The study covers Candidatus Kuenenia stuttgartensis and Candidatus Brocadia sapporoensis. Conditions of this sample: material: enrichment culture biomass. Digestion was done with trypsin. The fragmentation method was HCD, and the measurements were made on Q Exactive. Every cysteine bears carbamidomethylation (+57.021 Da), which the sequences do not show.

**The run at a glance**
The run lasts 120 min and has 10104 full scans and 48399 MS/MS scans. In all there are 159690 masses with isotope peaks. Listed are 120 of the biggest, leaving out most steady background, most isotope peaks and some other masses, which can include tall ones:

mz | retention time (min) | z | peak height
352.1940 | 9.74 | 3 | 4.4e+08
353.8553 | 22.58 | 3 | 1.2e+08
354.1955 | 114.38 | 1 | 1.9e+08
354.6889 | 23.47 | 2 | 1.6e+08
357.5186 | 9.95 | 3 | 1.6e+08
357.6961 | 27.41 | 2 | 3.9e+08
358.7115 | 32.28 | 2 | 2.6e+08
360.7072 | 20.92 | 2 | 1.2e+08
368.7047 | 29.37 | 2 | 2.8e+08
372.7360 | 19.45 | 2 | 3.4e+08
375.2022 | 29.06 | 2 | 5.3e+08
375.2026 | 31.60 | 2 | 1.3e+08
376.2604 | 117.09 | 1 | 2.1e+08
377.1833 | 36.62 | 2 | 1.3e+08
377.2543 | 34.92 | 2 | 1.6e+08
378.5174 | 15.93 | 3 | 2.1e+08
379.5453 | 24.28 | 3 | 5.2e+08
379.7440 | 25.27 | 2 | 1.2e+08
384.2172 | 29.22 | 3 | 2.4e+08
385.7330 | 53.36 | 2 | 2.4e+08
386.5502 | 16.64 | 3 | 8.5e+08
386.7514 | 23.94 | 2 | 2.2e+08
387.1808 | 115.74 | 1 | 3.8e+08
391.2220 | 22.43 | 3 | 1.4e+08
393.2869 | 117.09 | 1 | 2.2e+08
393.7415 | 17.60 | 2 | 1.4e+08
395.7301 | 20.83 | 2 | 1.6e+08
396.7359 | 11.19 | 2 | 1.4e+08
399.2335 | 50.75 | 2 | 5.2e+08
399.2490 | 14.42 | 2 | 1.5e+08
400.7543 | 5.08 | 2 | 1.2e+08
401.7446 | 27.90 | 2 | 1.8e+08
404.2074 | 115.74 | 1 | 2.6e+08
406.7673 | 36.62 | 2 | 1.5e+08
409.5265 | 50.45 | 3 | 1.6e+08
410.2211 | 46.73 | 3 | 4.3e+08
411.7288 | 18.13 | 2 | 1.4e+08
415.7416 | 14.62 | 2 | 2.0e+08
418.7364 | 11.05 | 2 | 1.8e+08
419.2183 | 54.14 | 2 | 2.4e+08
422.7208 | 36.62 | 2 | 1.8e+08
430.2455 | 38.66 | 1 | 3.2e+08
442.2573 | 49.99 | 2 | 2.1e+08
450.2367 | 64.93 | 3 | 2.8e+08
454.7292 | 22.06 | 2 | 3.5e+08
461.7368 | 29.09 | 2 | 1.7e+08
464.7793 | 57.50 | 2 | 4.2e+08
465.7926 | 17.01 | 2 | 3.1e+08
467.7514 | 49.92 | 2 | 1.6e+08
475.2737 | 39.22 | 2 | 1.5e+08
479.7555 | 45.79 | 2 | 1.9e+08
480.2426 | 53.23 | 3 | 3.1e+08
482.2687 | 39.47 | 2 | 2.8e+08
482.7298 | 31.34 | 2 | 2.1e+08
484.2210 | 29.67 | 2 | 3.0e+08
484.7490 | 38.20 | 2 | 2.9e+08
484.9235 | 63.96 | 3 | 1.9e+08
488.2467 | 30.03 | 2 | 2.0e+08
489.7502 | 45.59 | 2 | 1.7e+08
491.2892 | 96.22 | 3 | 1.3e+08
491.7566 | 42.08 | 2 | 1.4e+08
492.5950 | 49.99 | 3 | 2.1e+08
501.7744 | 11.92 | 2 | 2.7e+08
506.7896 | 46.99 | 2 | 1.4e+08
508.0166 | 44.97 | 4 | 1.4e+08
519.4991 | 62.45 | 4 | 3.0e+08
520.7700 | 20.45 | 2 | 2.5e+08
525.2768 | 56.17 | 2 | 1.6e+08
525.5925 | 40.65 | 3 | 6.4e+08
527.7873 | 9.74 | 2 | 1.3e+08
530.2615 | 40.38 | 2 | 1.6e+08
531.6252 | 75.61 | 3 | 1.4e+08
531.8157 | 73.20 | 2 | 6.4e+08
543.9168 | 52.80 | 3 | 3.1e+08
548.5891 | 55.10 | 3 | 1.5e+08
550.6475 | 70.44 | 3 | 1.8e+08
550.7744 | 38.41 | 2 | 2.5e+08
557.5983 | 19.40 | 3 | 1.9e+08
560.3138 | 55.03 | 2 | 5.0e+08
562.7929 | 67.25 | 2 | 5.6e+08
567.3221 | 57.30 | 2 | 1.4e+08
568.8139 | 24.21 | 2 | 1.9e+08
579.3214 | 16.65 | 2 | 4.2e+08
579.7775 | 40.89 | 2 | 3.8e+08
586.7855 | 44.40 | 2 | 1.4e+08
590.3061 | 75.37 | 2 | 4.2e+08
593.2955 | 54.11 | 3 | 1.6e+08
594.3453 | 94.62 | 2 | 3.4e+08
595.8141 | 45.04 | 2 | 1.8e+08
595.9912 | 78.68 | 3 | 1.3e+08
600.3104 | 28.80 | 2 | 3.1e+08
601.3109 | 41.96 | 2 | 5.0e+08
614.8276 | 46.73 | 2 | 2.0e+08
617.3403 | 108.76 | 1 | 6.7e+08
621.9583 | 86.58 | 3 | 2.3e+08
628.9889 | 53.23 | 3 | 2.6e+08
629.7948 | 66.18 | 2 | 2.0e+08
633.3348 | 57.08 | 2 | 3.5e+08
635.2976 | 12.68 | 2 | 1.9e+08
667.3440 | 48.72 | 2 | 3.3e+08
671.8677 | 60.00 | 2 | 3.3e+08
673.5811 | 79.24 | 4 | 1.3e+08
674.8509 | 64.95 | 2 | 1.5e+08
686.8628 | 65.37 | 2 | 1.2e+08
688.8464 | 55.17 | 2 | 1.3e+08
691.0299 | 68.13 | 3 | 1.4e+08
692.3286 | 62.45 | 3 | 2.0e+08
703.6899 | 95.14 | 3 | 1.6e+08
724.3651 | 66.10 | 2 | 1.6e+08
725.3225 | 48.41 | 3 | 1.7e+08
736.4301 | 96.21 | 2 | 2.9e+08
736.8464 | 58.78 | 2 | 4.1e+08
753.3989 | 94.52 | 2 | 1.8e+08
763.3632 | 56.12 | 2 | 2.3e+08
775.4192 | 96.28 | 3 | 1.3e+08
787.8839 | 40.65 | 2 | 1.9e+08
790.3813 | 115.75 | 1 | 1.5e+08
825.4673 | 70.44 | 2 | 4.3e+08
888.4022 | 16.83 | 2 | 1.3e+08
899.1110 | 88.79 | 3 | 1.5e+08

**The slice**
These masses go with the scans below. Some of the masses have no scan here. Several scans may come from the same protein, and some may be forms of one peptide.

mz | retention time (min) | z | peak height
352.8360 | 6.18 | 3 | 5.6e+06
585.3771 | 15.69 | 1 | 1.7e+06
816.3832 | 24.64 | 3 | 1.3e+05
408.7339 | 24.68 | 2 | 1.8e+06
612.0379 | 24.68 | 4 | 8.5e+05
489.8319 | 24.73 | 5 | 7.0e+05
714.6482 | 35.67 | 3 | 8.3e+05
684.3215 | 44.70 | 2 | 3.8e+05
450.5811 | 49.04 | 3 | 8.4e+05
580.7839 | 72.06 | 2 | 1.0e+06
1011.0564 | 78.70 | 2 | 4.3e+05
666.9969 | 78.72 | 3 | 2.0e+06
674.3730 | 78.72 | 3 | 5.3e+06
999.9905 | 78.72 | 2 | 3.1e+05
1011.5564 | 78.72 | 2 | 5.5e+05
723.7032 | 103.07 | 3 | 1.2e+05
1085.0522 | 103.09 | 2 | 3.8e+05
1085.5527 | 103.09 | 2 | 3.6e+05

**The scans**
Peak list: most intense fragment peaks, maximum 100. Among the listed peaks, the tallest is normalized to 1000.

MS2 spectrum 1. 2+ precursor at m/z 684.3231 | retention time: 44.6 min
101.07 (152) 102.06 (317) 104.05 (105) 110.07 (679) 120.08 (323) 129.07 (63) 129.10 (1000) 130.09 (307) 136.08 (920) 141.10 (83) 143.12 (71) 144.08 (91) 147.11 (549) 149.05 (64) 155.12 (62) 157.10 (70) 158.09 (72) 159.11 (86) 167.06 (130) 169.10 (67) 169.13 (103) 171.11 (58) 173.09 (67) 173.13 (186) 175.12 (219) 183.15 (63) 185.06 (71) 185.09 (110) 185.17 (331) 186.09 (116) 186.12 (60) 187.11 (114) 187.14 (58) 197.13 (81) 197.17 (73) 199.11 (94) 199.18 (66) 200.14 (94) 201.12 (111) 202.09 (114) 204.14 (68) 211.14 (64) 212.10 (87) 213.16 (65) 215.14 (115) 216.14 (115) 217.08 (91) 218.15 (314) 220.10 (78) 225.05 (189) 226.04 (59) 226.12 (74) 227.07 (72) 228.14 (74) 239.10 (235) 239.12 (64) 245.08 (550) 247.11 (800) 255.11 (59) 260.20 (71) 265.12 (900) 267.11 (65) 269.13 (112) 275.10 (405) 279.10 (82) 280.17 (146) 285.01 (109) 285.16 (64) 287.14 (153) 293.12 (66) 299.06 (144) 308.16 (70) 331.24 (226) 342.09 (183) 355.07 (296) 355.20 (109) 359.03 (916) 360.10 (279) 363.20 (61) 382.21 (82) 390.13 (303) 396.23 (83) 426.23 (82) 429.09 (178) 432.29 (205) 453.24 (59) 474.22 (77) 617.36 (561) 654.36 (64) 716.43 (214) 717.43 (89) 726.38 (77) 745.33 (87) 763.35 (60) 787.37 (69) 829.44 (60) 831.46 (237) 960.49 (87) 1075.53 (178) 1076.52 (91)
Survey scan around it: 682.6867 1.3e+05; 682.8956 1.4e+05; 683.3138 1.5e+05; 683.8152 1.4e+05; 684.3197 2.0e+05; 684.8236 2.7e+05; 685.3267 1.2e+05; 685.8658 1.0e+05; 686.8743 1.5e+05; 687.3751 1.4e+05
Proposed sequence: EYDEDVGQTLAK [very high]
From: Putative VacJ lipoprotein (vacJ, Q1Q2A2, Kuenenia stuttgartiensis)
Peak identities: imm. Q (101.07) | a1 (102.06) | y1-18 (129.10) | y1-17 (130.09) | imm. Y (136.08) | y1 (147.11) | y2-18 (200.14) | y2-17 (201.12) | y2 (218.15) | a2 (265.12) | GQT-18 internal (269.13) | b2-18 (275.10) | VGQ internal (285.16) | GQT internal (287.14) | b2 (293.12) | y3 (331.24) | DED-18 internal (342.09) | DED internal (360.10) | b3-18 (390.13) | y4 (432.29) | y6 (617.36) | y7 (716.43) | y8 (831.46) | y10 (1075.53)

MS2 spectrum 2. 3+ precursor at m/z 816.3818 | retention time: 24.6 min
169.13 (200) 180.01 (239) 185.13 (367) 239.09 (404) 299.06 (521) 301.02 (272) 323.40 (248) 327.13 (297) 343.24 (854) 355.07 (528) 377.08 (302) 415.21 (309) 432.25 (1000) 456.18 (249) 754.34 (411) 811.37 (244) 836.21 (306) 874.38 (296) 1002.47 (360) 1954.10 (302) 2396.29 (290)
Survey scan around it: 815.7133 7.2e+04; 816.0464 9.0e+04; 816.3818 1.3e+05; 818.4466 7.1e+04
Proposed sequence: IAPNDESKTEGDSVKENTDMHK picked at isotope +2 [low] or IAPN(deam)DESKTEGDSVKENTDMHK picked at isotope +1 [very low]
From: Putative VacJ lipoprotein (vacJ, Q1Q2A2, Kuenenia stuttgartiensis), if the peptide is right
Peak identities (best match): b2 (185.13) | y3 (415.21) | y7 (874.38) | y8 (1002.47)

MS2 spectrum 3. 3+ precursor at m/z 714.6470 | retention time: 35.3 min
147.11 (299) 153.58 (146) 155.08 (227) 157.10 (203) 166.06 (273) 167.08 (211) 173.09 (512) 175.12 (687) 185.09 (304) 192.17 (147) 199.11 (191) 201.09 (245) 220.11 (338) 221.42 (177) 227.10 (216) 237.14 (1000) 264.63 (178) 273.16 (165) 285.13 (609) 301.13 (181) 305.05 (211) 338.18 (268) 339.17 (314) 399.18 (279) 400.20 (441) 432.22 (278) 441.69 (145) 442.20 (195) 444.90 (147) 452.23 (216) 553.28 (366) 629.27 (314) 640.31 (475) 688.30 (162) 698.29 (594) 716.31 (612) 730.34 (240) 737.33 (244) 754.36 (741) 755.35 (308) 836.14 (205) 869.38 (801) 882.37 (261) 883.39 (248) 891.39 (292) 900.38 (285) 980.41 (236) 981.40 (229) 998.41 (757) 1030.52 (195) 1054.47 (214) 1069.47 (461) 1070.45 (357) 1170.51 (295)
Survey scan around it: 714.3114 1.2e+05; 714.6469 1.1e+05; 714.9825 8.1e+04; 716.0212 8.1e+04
Proposed sequence: none found

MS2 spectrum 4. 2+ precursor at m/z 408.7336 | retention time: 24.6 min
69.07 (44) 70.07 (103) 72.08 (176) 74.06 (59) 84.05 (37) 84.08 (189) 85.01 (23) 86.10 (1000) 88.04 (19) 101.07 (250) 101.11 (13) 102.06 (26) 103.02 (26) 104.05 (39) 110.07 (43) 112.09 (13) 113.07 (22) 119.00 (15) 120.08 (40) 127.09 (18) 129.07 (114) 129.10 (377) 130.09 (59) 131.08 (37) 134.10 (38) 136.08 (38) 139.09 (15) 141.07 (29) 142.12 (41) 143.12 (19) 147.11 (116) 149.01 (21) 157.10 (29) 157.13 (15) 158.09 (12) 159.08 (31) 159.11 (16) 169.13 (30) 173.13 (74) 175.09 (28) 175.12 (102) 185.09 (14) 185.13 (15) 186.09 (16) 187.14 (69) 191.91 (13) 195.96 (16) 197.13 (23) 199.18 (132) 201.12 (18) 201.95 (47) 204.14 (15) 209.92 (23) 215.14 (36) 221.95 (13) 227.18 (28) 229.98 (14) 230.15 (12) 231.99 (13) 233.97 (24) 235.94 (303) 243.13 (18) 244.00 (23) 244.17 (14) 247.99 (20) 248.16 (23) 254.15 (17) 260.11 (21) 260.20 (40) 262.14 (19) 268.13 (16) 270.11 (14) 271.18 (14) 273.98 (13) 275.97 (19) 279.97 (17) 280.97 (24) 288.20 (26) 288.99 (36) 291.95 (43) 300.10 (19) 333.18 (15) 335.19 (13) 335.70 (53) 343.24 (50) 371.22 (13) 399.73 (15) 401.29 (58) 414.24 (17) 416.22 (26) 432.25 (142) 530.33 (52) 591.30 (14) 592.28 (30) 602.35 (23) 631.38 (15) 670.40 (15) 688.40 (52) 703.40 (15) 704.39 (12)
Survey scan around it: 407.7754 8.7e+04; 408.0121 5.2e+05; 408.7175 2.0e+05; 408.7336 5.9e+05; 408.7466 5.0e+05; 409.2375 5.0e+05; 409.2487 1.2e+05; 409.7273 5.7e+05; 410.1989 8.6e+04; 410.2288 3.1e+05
Proposed sequence: GAGTELLR [very high]
From: Putative VacJ lipoprotein (vacJ, Q1Q2A2, Kuenenia stuttgartiensis)
Peak identities: imm. T (74.06) | imm. E-18 (84.05) | imm. L/I (86.10) | a2 (101.07) | imm. E (102.06) | imm. R-17 (112.09) | b2 (129.07) | a3 (158.09) | y1 (175.12) | b3 (186.09) | y2-17 (271.18) | y2 (288.20) | y6-18(2+) (335.70) | y7-18(2+) (371.22) | prec-18(2+) (399.73) | y3 (401.29) | y4 (530.33) | y5 (631.38) | y6-18 (670.40) | y6 (688.40)

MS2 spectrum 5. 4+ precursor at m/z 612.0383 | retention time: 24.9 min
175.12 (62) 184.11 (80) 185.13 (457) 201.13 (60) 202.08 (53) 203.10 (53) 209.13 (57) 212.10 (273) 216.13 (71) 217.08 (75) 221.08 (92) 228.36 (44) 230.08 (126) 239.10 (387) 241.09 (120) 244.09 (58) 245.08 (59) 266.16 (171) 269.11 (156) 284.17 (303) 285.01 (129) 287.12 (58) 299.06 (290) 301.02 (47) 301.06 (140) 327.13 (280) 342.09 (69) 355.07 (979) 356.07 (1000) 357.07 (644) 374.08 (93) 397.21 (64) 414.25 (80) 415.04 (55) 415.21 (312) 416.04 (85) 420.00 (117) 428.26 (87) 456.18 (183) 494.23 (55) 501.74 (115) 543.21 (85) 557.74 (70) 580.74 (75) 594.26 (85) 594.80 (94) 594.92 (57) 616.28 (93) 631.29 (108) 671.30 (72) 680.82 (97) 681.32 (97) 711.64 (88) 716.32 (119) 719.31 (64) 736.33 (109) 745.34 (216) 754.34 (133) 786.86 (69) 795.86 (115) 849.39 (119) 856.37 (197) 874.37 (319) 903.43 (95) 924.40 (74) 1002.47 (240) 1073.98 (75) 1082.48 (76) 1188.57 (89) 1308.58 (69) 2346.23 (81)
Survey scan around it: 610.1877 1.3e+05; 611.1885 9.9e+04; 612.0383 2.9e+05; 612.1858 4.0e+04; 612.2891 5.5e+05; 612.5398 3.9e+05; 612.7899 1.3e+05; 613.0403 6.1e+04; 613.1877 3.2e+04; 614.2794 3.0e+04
Proposed sequence: IAPNDESKTEGDSVKENTDMHK [very high]
From: Putative VacJ lipoprotein (vacJ, Q1Q2A2, Kuenenia stuttgartiensis)
Peak identities: b2 (185.13) | y2-18 (266.16) | y2 (284.17) | PND internal (327.13) | y3-18 (397.21) | y3 (415.21) | PNDE internal (456.18) | b5-17 (494.23) | y8(2+) (501.74) | y10(2+) (594.80) | y5 (631.29) | y12(2+) (680.82) | y12(2+) M+1 (681.32) | y13-18(2+) (736.33) | y6 (745.34) | y20(3+) (754.34) | y14-18(2+) (786.86) | y14(2+) (795.86) | y7-18 (856.37) | y7 (874.37) | y16(2+) (903.43) | y8 (1002.47) | y19-17(2+) (1073.98) | y19(2+) (1082.48) | y10 (1188.57)

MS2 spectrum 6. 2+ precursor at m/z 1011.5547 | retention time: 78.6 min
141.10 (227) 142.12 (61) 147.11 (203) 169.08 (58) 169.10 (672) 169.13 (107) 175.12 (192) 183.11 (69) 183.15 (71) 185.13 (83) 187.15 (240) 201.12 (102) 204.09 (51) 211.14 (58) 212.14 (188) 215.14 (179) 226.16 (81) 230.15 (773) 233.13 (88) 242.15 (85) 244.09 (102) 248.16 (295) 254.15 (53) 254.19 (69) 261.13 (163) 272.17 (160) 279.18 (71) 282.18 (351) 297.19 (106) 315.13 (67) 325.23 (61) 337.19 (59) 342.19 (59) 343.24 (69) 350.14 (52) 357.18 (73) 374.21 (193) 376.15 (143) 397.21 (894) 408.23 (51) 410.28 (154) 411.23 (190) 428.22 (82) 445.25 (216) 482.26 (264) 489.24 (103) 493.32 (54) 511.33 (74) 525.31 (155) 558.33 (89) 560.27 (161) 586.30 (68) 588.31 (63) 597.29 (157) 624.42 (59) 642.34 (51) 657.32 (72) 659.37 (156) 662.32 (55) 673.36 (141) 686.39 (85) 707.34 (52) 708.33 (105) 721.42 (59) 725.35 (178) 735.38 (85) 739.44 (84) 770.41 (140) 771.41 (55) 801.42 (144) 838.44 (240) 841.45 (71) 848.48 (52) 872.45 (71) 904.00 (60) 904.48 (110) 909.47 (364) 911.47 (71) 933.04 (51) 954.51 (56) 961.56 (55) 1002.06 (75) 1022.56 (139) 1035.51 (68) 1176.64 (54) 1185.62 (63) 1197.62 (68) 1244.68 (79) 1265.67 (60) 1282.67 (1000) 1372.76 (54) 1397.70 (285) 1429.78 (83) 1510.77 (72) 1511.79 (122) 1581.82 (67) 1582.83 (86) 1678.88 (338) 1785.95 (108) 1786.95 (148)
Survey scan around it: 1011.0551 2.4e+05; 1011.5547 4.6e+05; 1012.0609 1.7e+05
Proposed sequence: ITKPAIDPYIALQDAYTK picked at isotope +1 [very high]
From: Putative VacJ lipoprotein (vacJ, Q1Q2A2, Kuenenia stuttgartiensis)
Peak identities: PA-28 internal (141.10) | y1 (147.11) | PA internal (169.10) | AI internal (185.13) | a2 (187.15) | b2 (215.14) | KP internal (226.16) | y2-18 (230.15) | PY-28 internal (233.13) | LQ internal (242.15) | QD internal (244.09) | y2 (248.16) | PY internal (261.13) | PAI internal (282.18) | KPA internal (297.19) | QDA internal (315.13) | b3-18 (325.23) | b3 (343.24) | DAY internal (350.14) | LQD internal (357.18) | PYI internal (374.21) | DPY internal (376.15) | PAID internal (397.21) | KPAI internal (410.28) | y3 (411.23) | ALQD internal (428.22) | PYIA internal (445.25) | y4 (482.26) | IDPY internal (489.24) | b5-18 (493.32) | b5 (511.33) | PYIAL internal (558.33) | y5 (597.29) | b6 (624.42) | PAIDPY internal (657.32) | PYIALQ internal (686.39) | y6-18 (707.34) | y6-17 (708.33) | b7-18 (721.42) | y6 (725.35) | b7 (739.44) | y7 (838.44) | y16(2+) (904.00) | y8 (909.47) | y17(2+) (954.51) | prec-18(2+) (1002.06) | y9 (1022.56) | y10 (1185.62) | y11 (1282.67) | y12 (1397.70) | y13 (1510.77) | y14 (1581.82) | y14 M+1 (1582.83) | y15 (1678.88)

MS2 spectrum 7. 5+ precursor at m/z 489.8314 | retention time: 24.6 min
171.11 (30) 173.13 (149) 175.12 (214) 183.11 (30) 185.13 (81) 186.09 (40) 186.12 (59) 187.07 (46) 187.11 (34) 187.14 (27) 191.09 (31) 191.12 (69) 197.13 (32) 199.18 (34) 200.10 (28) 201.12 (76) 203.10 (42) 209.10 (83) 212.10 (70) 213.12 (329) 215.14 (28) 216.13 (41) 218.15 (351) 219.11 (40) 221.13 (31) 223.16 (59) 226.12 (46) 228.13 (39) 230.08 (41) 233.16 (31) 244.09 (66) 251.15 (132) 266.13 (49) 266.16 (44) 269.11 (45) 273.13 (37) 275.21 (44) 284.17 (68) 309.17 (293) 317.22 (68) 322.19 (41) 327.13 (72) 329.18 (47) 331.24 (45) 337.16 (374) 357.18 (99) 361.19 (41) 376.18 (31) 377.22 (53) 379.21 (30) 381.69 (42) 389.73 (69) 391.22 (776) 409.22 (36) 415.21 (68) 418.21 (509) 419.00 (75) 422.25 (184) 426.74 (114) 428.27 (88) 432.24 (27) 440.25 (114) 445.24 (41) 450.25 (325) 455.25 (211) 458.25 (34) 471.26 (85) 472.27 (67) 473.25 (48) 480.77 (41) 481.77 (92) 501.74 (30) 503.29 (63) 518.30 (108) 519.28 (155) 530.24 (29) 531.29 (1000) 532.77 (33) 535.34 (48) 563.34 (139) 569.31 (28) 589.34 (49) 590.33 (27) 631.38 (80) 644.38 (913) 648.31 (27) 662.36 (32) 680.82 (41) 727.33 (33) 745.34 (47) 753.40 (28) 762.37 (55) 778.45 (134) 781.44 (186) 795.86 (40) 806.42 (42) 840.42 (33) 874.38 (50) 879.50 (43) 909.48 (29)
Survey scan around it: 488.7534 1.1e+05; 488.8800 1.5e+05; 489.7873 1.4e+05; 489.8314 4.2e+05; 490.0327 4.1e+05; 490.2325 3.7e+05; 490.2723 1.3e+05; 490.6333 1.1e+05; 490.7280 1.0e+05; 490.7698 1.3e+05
The same neutral mass as scan 5, in a different charge state and at about the same time. The peaks in common include that scan's b2, y2, y3, y6, y7, y8(2+), y12(2+) and y14(2+).
Proposed sequence: IAPNDESKTEGDSVKENTDMHK [high]
From: Putative VacJ lipoprotein (vacJ, Q1Q2A2, Kuenenia stuttgartiensis)
Peak identities: b2 (185.13) | y2-18 (266.16) | y2 (284.17) | y3 (415.21) | y8(2+) (501.74) | y4 (530.24) | y12(2+) (680.82) | b7 (727.33) | y6 (745.34) | y14(2+) (795.86) | y7 (874.38)

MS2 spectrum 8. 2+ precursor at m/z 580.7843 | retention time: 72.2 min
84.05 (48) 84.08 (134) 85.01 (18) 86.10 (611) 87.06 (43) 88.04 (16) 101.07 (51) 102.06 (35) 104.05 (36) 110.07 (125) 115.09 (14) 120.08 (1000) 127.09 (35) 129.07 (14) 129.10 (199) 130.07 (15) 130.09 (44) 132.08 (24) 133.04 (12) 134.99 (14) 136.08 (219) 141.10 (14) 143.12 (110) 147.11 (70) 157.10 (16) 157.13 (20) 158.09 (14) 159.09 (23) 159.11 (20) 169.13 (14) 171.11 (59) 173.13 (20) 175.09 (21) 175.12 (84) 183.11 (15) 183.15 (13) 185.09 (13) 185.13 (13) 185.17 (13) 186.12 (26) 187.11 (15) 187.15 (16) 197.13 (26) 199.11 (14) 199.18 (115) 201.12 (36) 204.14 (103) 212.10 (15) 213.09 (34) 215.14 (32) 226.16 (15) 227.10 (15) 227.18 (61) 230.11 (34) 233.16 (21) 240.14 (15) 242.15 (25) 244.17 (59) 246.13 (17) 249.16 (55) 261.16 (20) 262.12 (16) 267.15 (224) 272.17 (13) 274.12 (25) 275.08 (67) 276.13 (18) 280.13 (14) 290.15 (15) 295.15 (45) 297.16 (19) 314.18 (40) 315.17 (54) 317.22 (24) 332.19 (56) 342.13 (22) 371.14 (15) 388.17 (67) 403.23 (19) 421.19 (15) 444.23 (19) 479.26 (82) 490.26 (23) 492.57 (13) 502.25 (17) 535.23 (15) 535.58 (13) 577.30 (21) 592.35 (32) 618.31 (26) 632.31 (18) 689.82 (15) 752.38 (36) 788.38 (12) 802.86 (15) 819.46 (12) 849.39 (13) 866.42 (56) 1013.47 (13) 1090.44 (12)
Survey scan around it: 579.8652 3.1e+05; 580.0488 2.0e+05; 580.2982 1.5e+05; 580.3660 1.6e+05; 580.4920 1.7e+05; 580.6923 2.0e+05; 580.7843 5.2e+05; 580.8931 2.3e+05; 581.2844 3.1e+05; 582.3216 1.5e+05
Proposed sequence: FFNCLFQGK [very high]
From: Putative VacJ lipoprotein (vacJ, Q1Q2A2, Kuenenia stuttgartiensis)
Peak identities: imm. Q-17 (84.05) | imm. K-17 (84.08) | imm. L/I (86.10) | imm. N (87.06) | imm. Q (101.07) | imm. F (120.08) | y1-18 (129.10) | y1-17 (130.09) | imm. C(cam) (133.04) | y1 (147.11) | y2-18 (186.12) | y2-17 (187.11) | y2 (204.14) | LF-28 internal (233.16) | y4(2+) (240.14) | CL-28 internal (246.13) | LF internal (261.16) | FN internal (262.12) | a2 (267.15) | CL internal (274.12) | NC internal (275.08) | FQ internal (276.13) | b2 (295.15) | y3-18 (314.18) | y3-17 (315.17) | y3 (332.19) | NCL internal (388.17) | CLF internal (421.19) | y4 (479.26) | FNCL internal (535.23) | y5 (592.35) | y6 (752.38) | y7-17 (849.39) | y7 (866.42)

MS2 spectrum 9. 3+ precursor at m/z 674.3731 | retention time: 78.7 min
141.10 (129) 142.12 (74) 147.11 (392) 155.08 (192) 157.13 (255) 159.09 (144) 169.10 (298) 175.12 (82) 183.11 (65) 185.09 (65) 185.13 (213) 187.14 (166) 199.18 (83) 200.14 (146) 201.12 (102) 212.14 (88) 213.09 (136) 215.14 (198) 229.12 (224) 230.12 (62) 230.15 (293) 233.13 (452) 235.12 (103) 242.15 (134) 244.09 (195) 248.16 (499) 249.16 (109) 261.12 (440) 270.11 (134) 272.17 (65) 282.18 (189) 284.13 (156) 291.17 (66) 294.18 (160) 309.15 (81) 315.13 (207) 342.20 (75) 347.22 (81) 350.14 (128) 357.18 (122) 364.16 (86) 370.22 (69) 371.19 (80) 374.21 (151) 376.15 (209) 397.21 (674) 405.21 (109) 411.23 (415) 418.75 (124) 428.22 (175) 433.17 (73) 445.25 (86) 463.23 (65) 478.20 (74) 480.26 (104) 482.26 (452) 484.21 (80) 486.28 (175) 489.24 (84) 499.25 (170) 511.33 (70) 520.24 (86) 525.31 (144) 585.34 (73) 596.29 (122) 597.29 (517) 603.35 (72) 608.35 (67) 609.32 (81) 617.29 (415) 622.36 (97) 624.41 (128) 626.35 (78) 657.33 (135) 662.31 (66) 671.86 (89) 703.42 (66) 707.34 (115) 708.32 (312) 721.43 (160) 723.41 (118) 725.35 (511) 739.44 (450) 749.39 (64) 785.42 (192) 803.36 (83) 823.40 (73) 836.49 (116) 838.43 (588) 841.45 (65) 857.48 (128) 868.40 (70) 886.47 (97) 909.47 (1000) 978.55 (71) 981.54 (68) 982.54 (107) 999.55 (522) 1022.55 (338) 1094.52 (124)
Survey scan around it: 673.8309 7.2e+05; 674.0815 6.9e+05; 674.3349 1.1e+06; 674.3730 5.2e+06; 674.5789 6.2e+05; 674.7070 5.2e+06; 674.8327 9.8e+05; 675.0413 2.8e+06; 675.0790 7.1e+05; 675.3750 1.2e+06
Proposed sequence: ITKPAIDPYIALQDAYTK [very high]
From: Putative VacJ lipoprotein (vacJ, Q1Q2A2, Kuenenia stuttgartiensis)
Peak identities: PA-28 internal (141.10) | y1 (147.11) | AI-28 internal (157.13) | PA internal (169.10) | DP-28 internal (185.09) | AI internal (185.13) | a2 (187.14) | ID-28 internal (201.12) | DP internal (213.09) | b2 (215.14) | ID internal (229.12) | y2-18 (230.15) | PY-28 internal (233.13) | LQ internal (242.15) | QD internal (244.09) | y2 (248.16) | PY internal (261.12) | PAI internal (282.18) | QDA internal (315.13) | DAY internal (350.14) | LQD internal (357.18) | b7(2+) (370.22) | PYI internal (374.21) | DPY internal (376.15) | PAID internal (397.21) | y3 (411.23) | b8(2+) (418.75) | ALQD internal (428.22) | PYIA internal (445.25) | QDAY internal (478.20) | y4 (482.26) | b5 (511.33) | y5 (597.29) | b6 (624.41) | PAIDPY internal (657.33) | y6-18 (707.34) | y6-17 (708.32) | b7-18 (721.43) | y6 (725.35) | b7 (739.44) | b8 (836.49) | y7 (838.43) | y8 (909.47) | b9-18 (981.54) | b9 (999.55) | y9 (1022.55)

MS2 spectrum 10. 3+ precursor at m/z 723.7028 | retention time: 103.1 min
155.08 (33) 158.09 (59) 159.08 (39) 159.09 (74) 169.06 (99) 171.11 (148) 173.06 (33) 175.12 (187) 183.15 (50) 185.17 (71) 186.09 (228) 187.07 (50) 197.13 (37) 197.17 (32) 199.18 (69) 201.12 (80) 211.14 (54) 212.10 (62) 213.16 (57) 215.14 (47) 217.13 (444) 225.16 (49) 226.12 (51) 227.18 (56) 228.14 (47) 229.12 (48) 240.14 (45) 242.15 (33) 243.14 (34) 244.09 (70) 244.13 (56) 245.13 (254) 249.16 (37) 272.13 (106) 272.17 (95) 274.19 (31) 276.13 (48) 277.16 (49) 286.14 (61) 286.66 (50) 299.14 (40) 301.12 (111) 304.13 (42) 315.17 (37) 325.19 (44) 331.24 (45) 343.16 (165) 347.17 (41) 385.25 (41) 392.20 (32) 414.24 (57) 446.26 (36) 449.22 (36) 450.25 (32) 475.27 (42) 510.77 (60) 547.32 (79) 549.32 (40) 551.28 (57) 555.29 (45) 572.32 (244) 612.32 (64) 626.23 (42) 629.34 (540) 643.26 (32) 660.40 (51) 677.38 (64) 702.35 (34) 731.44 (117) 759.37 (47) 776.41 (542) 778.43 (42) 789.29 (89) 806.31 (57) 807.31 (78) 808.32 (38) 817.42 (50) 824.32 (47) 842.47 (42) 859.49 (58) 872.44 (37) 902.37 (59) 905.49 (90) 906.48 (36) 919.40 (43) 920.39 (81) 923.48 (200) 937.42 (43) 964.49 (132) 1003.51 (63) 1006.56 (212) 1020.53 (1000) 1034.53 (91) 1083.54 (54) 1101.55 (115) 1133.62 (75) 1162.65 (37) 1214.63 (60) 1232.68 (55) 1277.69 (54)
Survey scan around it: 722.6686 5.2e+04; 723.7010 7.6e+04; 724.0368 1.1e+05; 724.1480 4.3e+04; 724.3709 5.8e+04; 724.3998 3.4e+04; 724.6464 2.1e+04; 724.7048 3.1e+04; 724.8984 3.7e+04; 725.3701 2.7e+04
Proposed sequence: ANMGEGTYIVLPFFGPSNVR [very high]
From: Putative VacJ lipoprotein (vacJ, Q1Q2A2, Kuenenia stuttgartiensis)
Peak identities: GP internal (155.08) | a2 (158.09) | GT internal (159.08) | b2-17 (169.06) | y1 (175.12) | LP-28 internal (183.15) | IV-28 internal (185.17) | b2 (186.09) | GE internal (187.07) | LP internal (211.14) | IV internal (213.16) | PF-28 internal (217.13) | GEG internal (244.09) | PF internal (245.13) | YI-28 internal (249.16) | y2 (274.19) | YI internal (277.16) | y5(2+) (286.66) | PSN internal (299.14) | y6(2+) (315.17) | PFF internal (392.20) | PFFG internal (449.22) | y4 (475.27) | y9(2+) (510.77) | y5-17 (555.29) | y5 (572.32) | y6-17 (612.32) | y6 (629.34) | b7-18 (643.26) | y7-17 (759.37) | y7 (776.41) | b8-18 (806.31) | b8-17 (807.31) | b8 (824.32) | b9-18 (919.40) | b9-17 (920.39) | y8 (923.48) | b9 (937.42) | y9-17 (1003.51) | y9 (1020.53) | y10 (1133.62) | y11 (1232.68)

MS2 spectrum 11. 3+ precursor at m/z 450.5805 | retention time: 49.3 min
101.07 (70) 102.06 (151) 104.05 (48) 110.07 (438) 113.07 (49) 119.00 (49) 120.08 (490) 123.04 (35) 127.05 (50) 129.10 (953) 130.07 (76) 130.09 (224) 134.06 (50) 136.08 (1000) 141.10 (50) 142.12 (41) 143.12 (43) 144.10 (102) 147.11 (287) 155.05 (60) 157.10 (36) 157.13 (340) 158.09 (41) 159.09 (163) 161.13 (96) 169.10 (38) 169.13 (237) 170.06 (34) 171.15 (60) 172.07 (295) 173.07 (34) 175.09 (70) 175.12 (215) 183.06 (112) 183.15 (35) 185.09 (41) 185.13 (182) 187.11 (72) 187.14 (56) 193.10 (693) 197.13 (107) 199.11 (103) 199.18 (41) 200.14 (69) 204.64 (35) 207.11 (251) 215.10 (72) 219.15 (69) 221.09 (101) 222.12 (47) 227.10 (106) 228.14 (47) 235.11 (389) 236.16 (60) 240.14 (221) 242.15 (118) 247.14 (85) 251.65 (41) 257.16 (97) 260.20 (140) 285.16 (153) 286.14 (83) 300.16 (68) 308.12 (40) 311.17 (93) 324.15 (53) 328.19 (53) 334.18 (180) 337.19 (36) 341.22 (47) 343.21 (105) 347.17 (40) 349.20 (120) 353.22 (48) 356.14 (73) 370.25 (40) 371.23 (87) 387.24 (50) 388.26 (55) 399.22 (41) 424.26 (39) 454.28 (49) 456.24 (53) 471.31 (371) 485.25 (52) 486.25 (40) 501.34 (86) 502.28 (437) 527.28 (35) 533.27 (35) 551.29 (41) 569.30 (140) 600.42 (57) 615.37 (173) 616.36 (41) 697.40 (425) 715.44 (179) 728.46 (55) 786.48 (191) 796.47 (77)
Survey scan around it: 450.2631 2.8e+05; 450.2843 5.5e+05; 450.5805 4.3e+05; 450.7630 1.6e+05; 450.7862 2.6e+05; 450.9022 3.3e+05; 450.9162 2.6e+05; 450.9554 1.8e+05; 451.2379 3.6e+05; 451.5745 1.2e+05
Proposed sequence: GYSFVVPEPARK [moderate]
From: Putative VacJ lipoprotein (vacJ, Q1Q2A2, Kuenenia stuttgartiensis), if the peptide is right
Peak identities: imm. E (102.06) | imm. F (120.08) | y1-18 (129.10) | y1-17 (130.09) | imm. Y (136.08) | y1 (147.11) | a2 (193.10) | b2 (221.09) | y4(2+) (236.16) | b3 (308.12) | SFV internal (334.18) | y6(2+) (349.20) | y4 (471.31) | y6 (697.40) | y7 (796.47)

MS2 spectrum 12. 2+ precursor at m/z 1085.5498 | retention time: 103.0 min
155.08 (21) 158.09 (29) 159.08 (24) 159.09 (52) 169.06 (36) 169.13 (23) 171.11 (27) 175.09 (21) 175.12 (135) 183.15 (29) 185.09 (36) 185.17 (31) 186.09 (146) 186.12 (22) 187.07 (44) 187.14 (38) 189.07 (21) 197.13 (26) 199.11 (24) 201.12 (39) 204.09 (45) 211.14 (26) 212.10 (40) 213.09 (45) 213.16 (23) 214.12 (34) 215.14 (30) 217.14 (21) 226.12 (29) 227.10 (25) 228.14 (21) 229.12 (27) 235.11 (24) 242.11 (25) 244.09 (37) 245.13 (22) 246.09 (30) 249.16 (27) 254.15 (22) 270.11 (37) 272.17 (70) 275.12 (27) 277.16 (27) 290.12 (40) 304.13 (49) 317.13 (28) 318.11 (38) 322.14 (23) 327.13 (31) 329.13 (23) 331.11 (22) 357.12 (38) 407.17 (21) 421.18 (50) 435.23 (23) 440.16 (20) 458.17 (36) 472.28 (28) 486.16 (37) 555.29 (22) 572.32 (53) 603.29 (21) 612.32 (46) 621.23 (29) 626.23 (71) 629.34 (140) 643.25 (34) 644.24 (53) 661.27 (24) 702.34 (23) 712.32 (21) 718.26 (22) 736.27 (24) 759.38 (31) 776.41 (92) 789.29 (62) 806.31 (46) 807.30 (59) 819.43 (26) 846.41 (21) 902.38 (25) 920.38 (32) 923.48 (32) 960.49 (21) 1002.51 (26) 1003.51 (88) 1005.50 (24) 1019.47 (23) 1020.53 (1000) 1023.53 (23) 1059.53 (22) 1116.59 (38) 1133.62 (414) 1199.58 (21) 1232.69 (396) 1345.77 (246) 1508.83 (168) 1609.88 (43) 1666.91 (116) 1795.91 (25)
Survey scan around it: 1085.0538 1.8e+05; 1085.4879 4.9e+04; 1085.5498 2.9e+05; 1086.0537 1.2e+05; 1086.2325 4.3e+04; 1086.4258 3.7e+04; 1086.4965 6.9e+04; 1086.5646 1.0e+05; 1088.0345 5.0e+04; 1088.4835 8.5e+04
Proposed sequence: ANMGEGTYIVLPFFGPSNVR picked at isotope +1 [very high]
From: Putative VacJ lipoprotein (vacJ, Q1Q2A2, Kuenenia stuttgartiensis)
Peak identities: GP internal (155.08) | a2 (158.09) | GT internal (159.08) | b2-17 (169.06) | y1 (175.12) | LP-28 internal (183.15) | PS internal (185.09) | IV-28 internal (185.17) | b2 (186.09) | NV-28 internal (186.12) | GE internal (187.07) | MG internal (189.07) | LP internal (211.14) | IV internal (213.16) | NV internal (214.12) | PF-28 internal (217.14) | GPS internal (242.11) | GEG internal (244.09) | PF internal (245.13) | NM internal (246.09) | YI-28 internal (249.16) | YI internal (277.16) | GTY-18 internal (304.13) | b3 (317.13) | MGE internal (318.11) | GTY internal (322.14) | b4-17 (357.12) | GTYI internal (435.23) | b5-17 (486.16) | y5-17 (555.29) | y5 (572.32) | y6-17 (612.32) | y6 (629.34) | b7-18 (643.25) | b7-17 (644.24) | b7 (661.27) | y7-17 (759.38) | y7 (776.41) | b8-18 (806.31) | b8-17 (807.30) | b9-17 (920.38) | y8 (923.48) | y9-17 (1003.51) | b10-17 (1019.47) | y9 (1020.53) | y10-17 (1116.59) | y10 (1133.62) | y11 (1232.69) | y12 (1345.77) | y13 (1508.83) | y14 (1609.88) | y15 (1666.91)

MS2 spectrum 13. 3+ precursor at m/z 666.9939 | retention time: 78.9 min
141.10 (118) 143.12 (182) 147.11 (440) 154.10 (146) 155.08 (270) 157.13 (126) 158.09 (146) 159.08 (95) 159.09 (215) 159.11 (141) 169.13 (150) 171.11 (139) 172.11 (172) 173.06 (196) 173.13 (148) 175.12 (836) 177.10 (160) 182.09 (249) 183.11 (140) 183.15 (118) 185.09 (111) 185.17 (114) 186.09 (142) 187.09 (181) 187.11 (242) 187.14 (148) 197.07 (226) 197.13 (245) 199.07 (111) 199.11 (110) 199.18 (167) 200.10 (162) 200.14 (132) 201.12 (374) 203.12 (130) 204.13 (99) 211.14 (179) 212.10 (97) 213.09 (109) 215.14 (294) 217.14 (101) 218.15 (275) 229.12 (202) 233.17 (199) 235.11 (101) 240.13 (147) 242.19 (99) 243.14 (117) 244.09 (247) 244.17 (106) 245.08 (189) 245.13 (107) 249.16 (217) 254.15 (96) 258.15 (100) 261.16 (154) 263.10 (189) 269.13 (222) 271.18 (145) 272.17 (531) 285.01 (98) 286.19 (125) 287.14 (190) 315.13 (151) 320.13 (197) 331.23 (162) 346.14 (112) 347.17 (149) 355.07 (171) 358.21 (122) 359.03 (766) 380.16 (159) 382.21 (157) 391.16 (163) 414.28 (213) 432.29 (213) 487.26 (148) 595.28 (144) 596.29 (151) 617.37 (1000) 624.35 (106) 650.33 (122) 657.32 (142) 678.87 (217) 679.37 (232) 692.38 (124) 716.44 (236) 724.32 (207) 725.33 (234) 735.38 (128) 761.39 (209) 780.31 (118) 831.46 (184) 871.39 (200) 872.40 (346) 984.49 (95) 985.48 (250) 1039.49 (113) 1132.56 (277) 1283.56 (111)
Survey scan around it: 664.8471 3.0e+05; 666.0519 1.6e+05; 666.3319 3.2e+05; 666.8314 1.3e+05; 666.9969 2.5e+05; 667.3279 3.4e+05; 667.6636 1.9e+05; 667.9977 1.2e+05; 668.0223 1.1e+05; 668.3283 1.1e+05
Against scan 1, this peptide measures about 631.33 Da heavier. The peaks in common include that scan's y1, y2, y3, y4, y6, y7 and y8.
Proposed sequence: AGFDLKEYDEDVGQTLAK [very high]
From: Putative VacJ lipoprotein (vacJ, Q1Q2A2, Kuenenia stuttgartiensis)
Peak identities: y1 (147.11) | y2-18 (200.14) | y2-17 (201.12) | y2 (218.15) | y3 (331.23) | b4 (391.16) | y4-18 (414.28) | y4 (432.29) | y6 (617.37) | y7 (716.44) | b7 (761.39) | y8 (831.46) | b9 (1039.49) | b11 (1283.56)

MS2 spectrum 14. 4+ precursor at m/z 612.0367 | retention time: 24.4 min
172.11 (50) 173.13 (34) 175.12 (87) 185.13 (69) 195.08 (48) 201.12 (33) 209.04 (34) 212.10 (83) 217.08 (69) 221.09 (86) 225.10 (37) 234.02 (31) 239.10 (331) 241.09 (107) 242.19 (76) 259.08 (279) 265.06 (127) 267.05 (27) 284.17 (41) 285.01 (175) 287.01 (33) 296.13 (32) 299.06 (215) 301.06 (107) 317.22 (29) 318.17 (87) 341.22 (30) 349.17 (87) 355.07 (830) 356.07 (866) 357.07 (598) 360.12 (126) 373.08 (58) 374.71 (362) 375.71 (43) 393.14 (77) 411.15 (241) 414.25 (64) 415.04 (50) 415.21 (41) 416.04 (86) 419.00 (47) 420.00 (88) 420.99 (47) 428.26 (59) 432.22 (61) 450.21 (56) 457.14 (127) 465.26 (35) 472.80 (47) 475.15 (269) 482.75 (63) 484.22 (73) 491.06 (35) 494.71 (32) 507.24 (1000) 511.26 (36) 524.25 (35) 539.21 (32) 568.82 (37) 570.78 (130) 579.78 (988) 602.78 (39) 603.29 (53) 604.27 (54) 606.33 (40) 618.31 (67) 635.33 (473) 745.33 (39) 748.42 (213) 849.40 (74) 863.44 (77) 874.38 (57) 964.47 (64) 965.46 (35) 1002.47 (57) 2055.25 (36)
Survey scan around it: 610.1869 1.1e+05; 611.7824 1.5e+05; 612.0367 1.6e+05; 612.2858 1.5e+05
Same neutral mass as scan 7, at another charge and at about the same time. Shared peaks include scan 7's b2, y2, y3, y6 and y7.
Proposed sequence: IAPNDESKTEGDSVKENTDMHK [high]
From: Putative VacJ lipoprotein (vacJ, Q1Q2A2, Kuenenia stuttgartiensis)
Peak identities: b2 (185.13) | y2 (284.17) | y3 (415.21) | y6 (745.33) | y7 (874.38) | y8 (1002.47)

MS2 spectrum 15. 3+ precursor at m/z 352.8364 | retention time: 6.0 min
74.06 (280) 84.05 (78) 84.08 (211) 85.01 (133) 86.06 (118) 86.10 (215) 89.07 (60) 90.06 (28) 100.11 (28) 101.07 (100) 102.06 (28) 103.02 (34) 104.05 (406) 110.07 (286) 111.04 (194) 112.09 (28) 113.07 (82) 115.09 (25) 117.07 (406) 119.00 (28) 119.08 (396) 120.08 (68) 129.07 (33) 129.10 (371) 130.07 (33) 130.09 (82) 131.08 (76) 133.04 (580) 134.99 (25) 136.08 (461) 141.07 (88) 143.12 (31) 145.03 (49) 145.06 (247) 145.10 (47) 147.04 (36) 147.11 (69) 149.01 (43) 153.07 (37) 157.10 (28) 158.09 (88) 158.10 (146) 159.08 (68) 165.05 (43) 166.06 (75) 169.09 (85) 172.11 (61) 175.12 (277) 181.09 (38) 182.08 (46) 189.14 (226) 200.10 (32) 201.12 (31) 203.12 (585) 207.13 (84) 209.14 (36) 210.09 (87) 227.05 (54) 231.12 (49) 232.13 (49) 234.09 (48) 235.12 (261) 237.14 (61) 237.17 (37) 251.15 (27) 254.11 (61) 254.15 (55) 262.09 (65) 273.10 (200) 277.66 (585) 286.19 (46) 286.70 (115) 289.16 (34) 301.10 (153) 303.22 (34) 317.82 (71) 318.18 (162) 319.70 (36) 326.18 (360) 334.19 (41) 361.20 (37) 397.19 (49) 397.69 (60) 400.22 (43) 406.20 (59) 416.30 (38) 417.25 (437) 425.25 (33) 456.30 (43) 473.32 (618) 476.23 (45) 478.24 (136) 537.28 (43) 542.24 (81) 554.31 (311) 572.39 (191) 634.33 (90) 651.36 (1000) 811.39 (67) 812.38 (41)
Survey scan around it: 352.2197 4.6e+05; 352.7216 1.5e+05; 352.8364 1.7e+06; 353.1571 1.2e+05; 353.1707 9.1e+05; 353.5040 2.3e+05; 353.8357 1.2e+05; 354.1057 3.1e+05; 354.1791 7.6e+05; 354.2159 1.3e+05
Proposed sequence: unassigned

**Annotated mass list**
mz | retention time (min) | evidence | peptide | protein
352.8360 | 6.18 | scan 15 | unassigned | -
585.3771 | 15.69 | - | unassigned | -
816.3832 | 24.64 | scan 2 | IAPNDESKTEGDSVKENTDMHK picked at isotope +2 (uncertain) | vacJ, if the peptide is right
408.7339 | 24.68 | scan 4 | GAGTELLR | vacJ
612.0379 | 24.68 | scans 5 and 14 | IAPNDESKTEGDSVKENTDMHK | vacJ
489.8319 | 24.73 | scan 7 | IAPNDESKTEGDSVKENTDMHK | vacJ
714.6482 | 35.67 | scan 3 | unassigned | -
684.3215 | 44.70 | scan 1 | EYDEDVGQTLAK | vacJ
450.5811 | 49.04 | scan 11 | GYSFVVPEPARK (uncertain) | vacJ, if the peptide is right
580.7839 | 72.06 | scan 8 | FFNCLFQGK | vacJ
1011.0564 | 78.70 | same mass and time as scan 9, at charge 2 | ITKPAIDPYIALQDAYTK | vacJ
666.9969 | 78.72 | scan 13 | AGFDLKEYDEDVGQTLAK | vacJ
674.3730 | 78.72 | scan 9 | ITKPAIDPYIALQDAYTK | vacJ
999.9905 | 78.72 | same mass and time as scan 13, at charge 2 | AGFDLKEYDEDVGQTLAK | vacJ
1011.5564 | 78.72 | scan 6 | ITKPAIDPYIALQDAYTK picked at isotope +1 | vacJ
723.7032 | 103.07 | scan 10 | ANMGEGTYIVLPFFGPSNVR | vacJ
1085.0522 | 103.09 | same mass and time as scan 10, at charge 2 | ANMGEGTYIVLPFFGPSNVR | vacJ
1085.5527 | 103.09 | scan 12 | ANMGEGTYIVLPFFGPSNVR picked at isotope +1 | vacJ

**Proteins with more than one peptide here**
- Scans 1, 4, 5, 6, 7, 8, 9, 10, 12, 13 and 14: 7 peptides of Putative VacJ lipoprotein (vacJ, Q1Q2A2, Kuenenia stuttgartiensis). These scans cover residues 37-58, 190-198, 201-208, 226-263 and 313-330 of its 338 residues. Scans 2 and 11 may belong here too.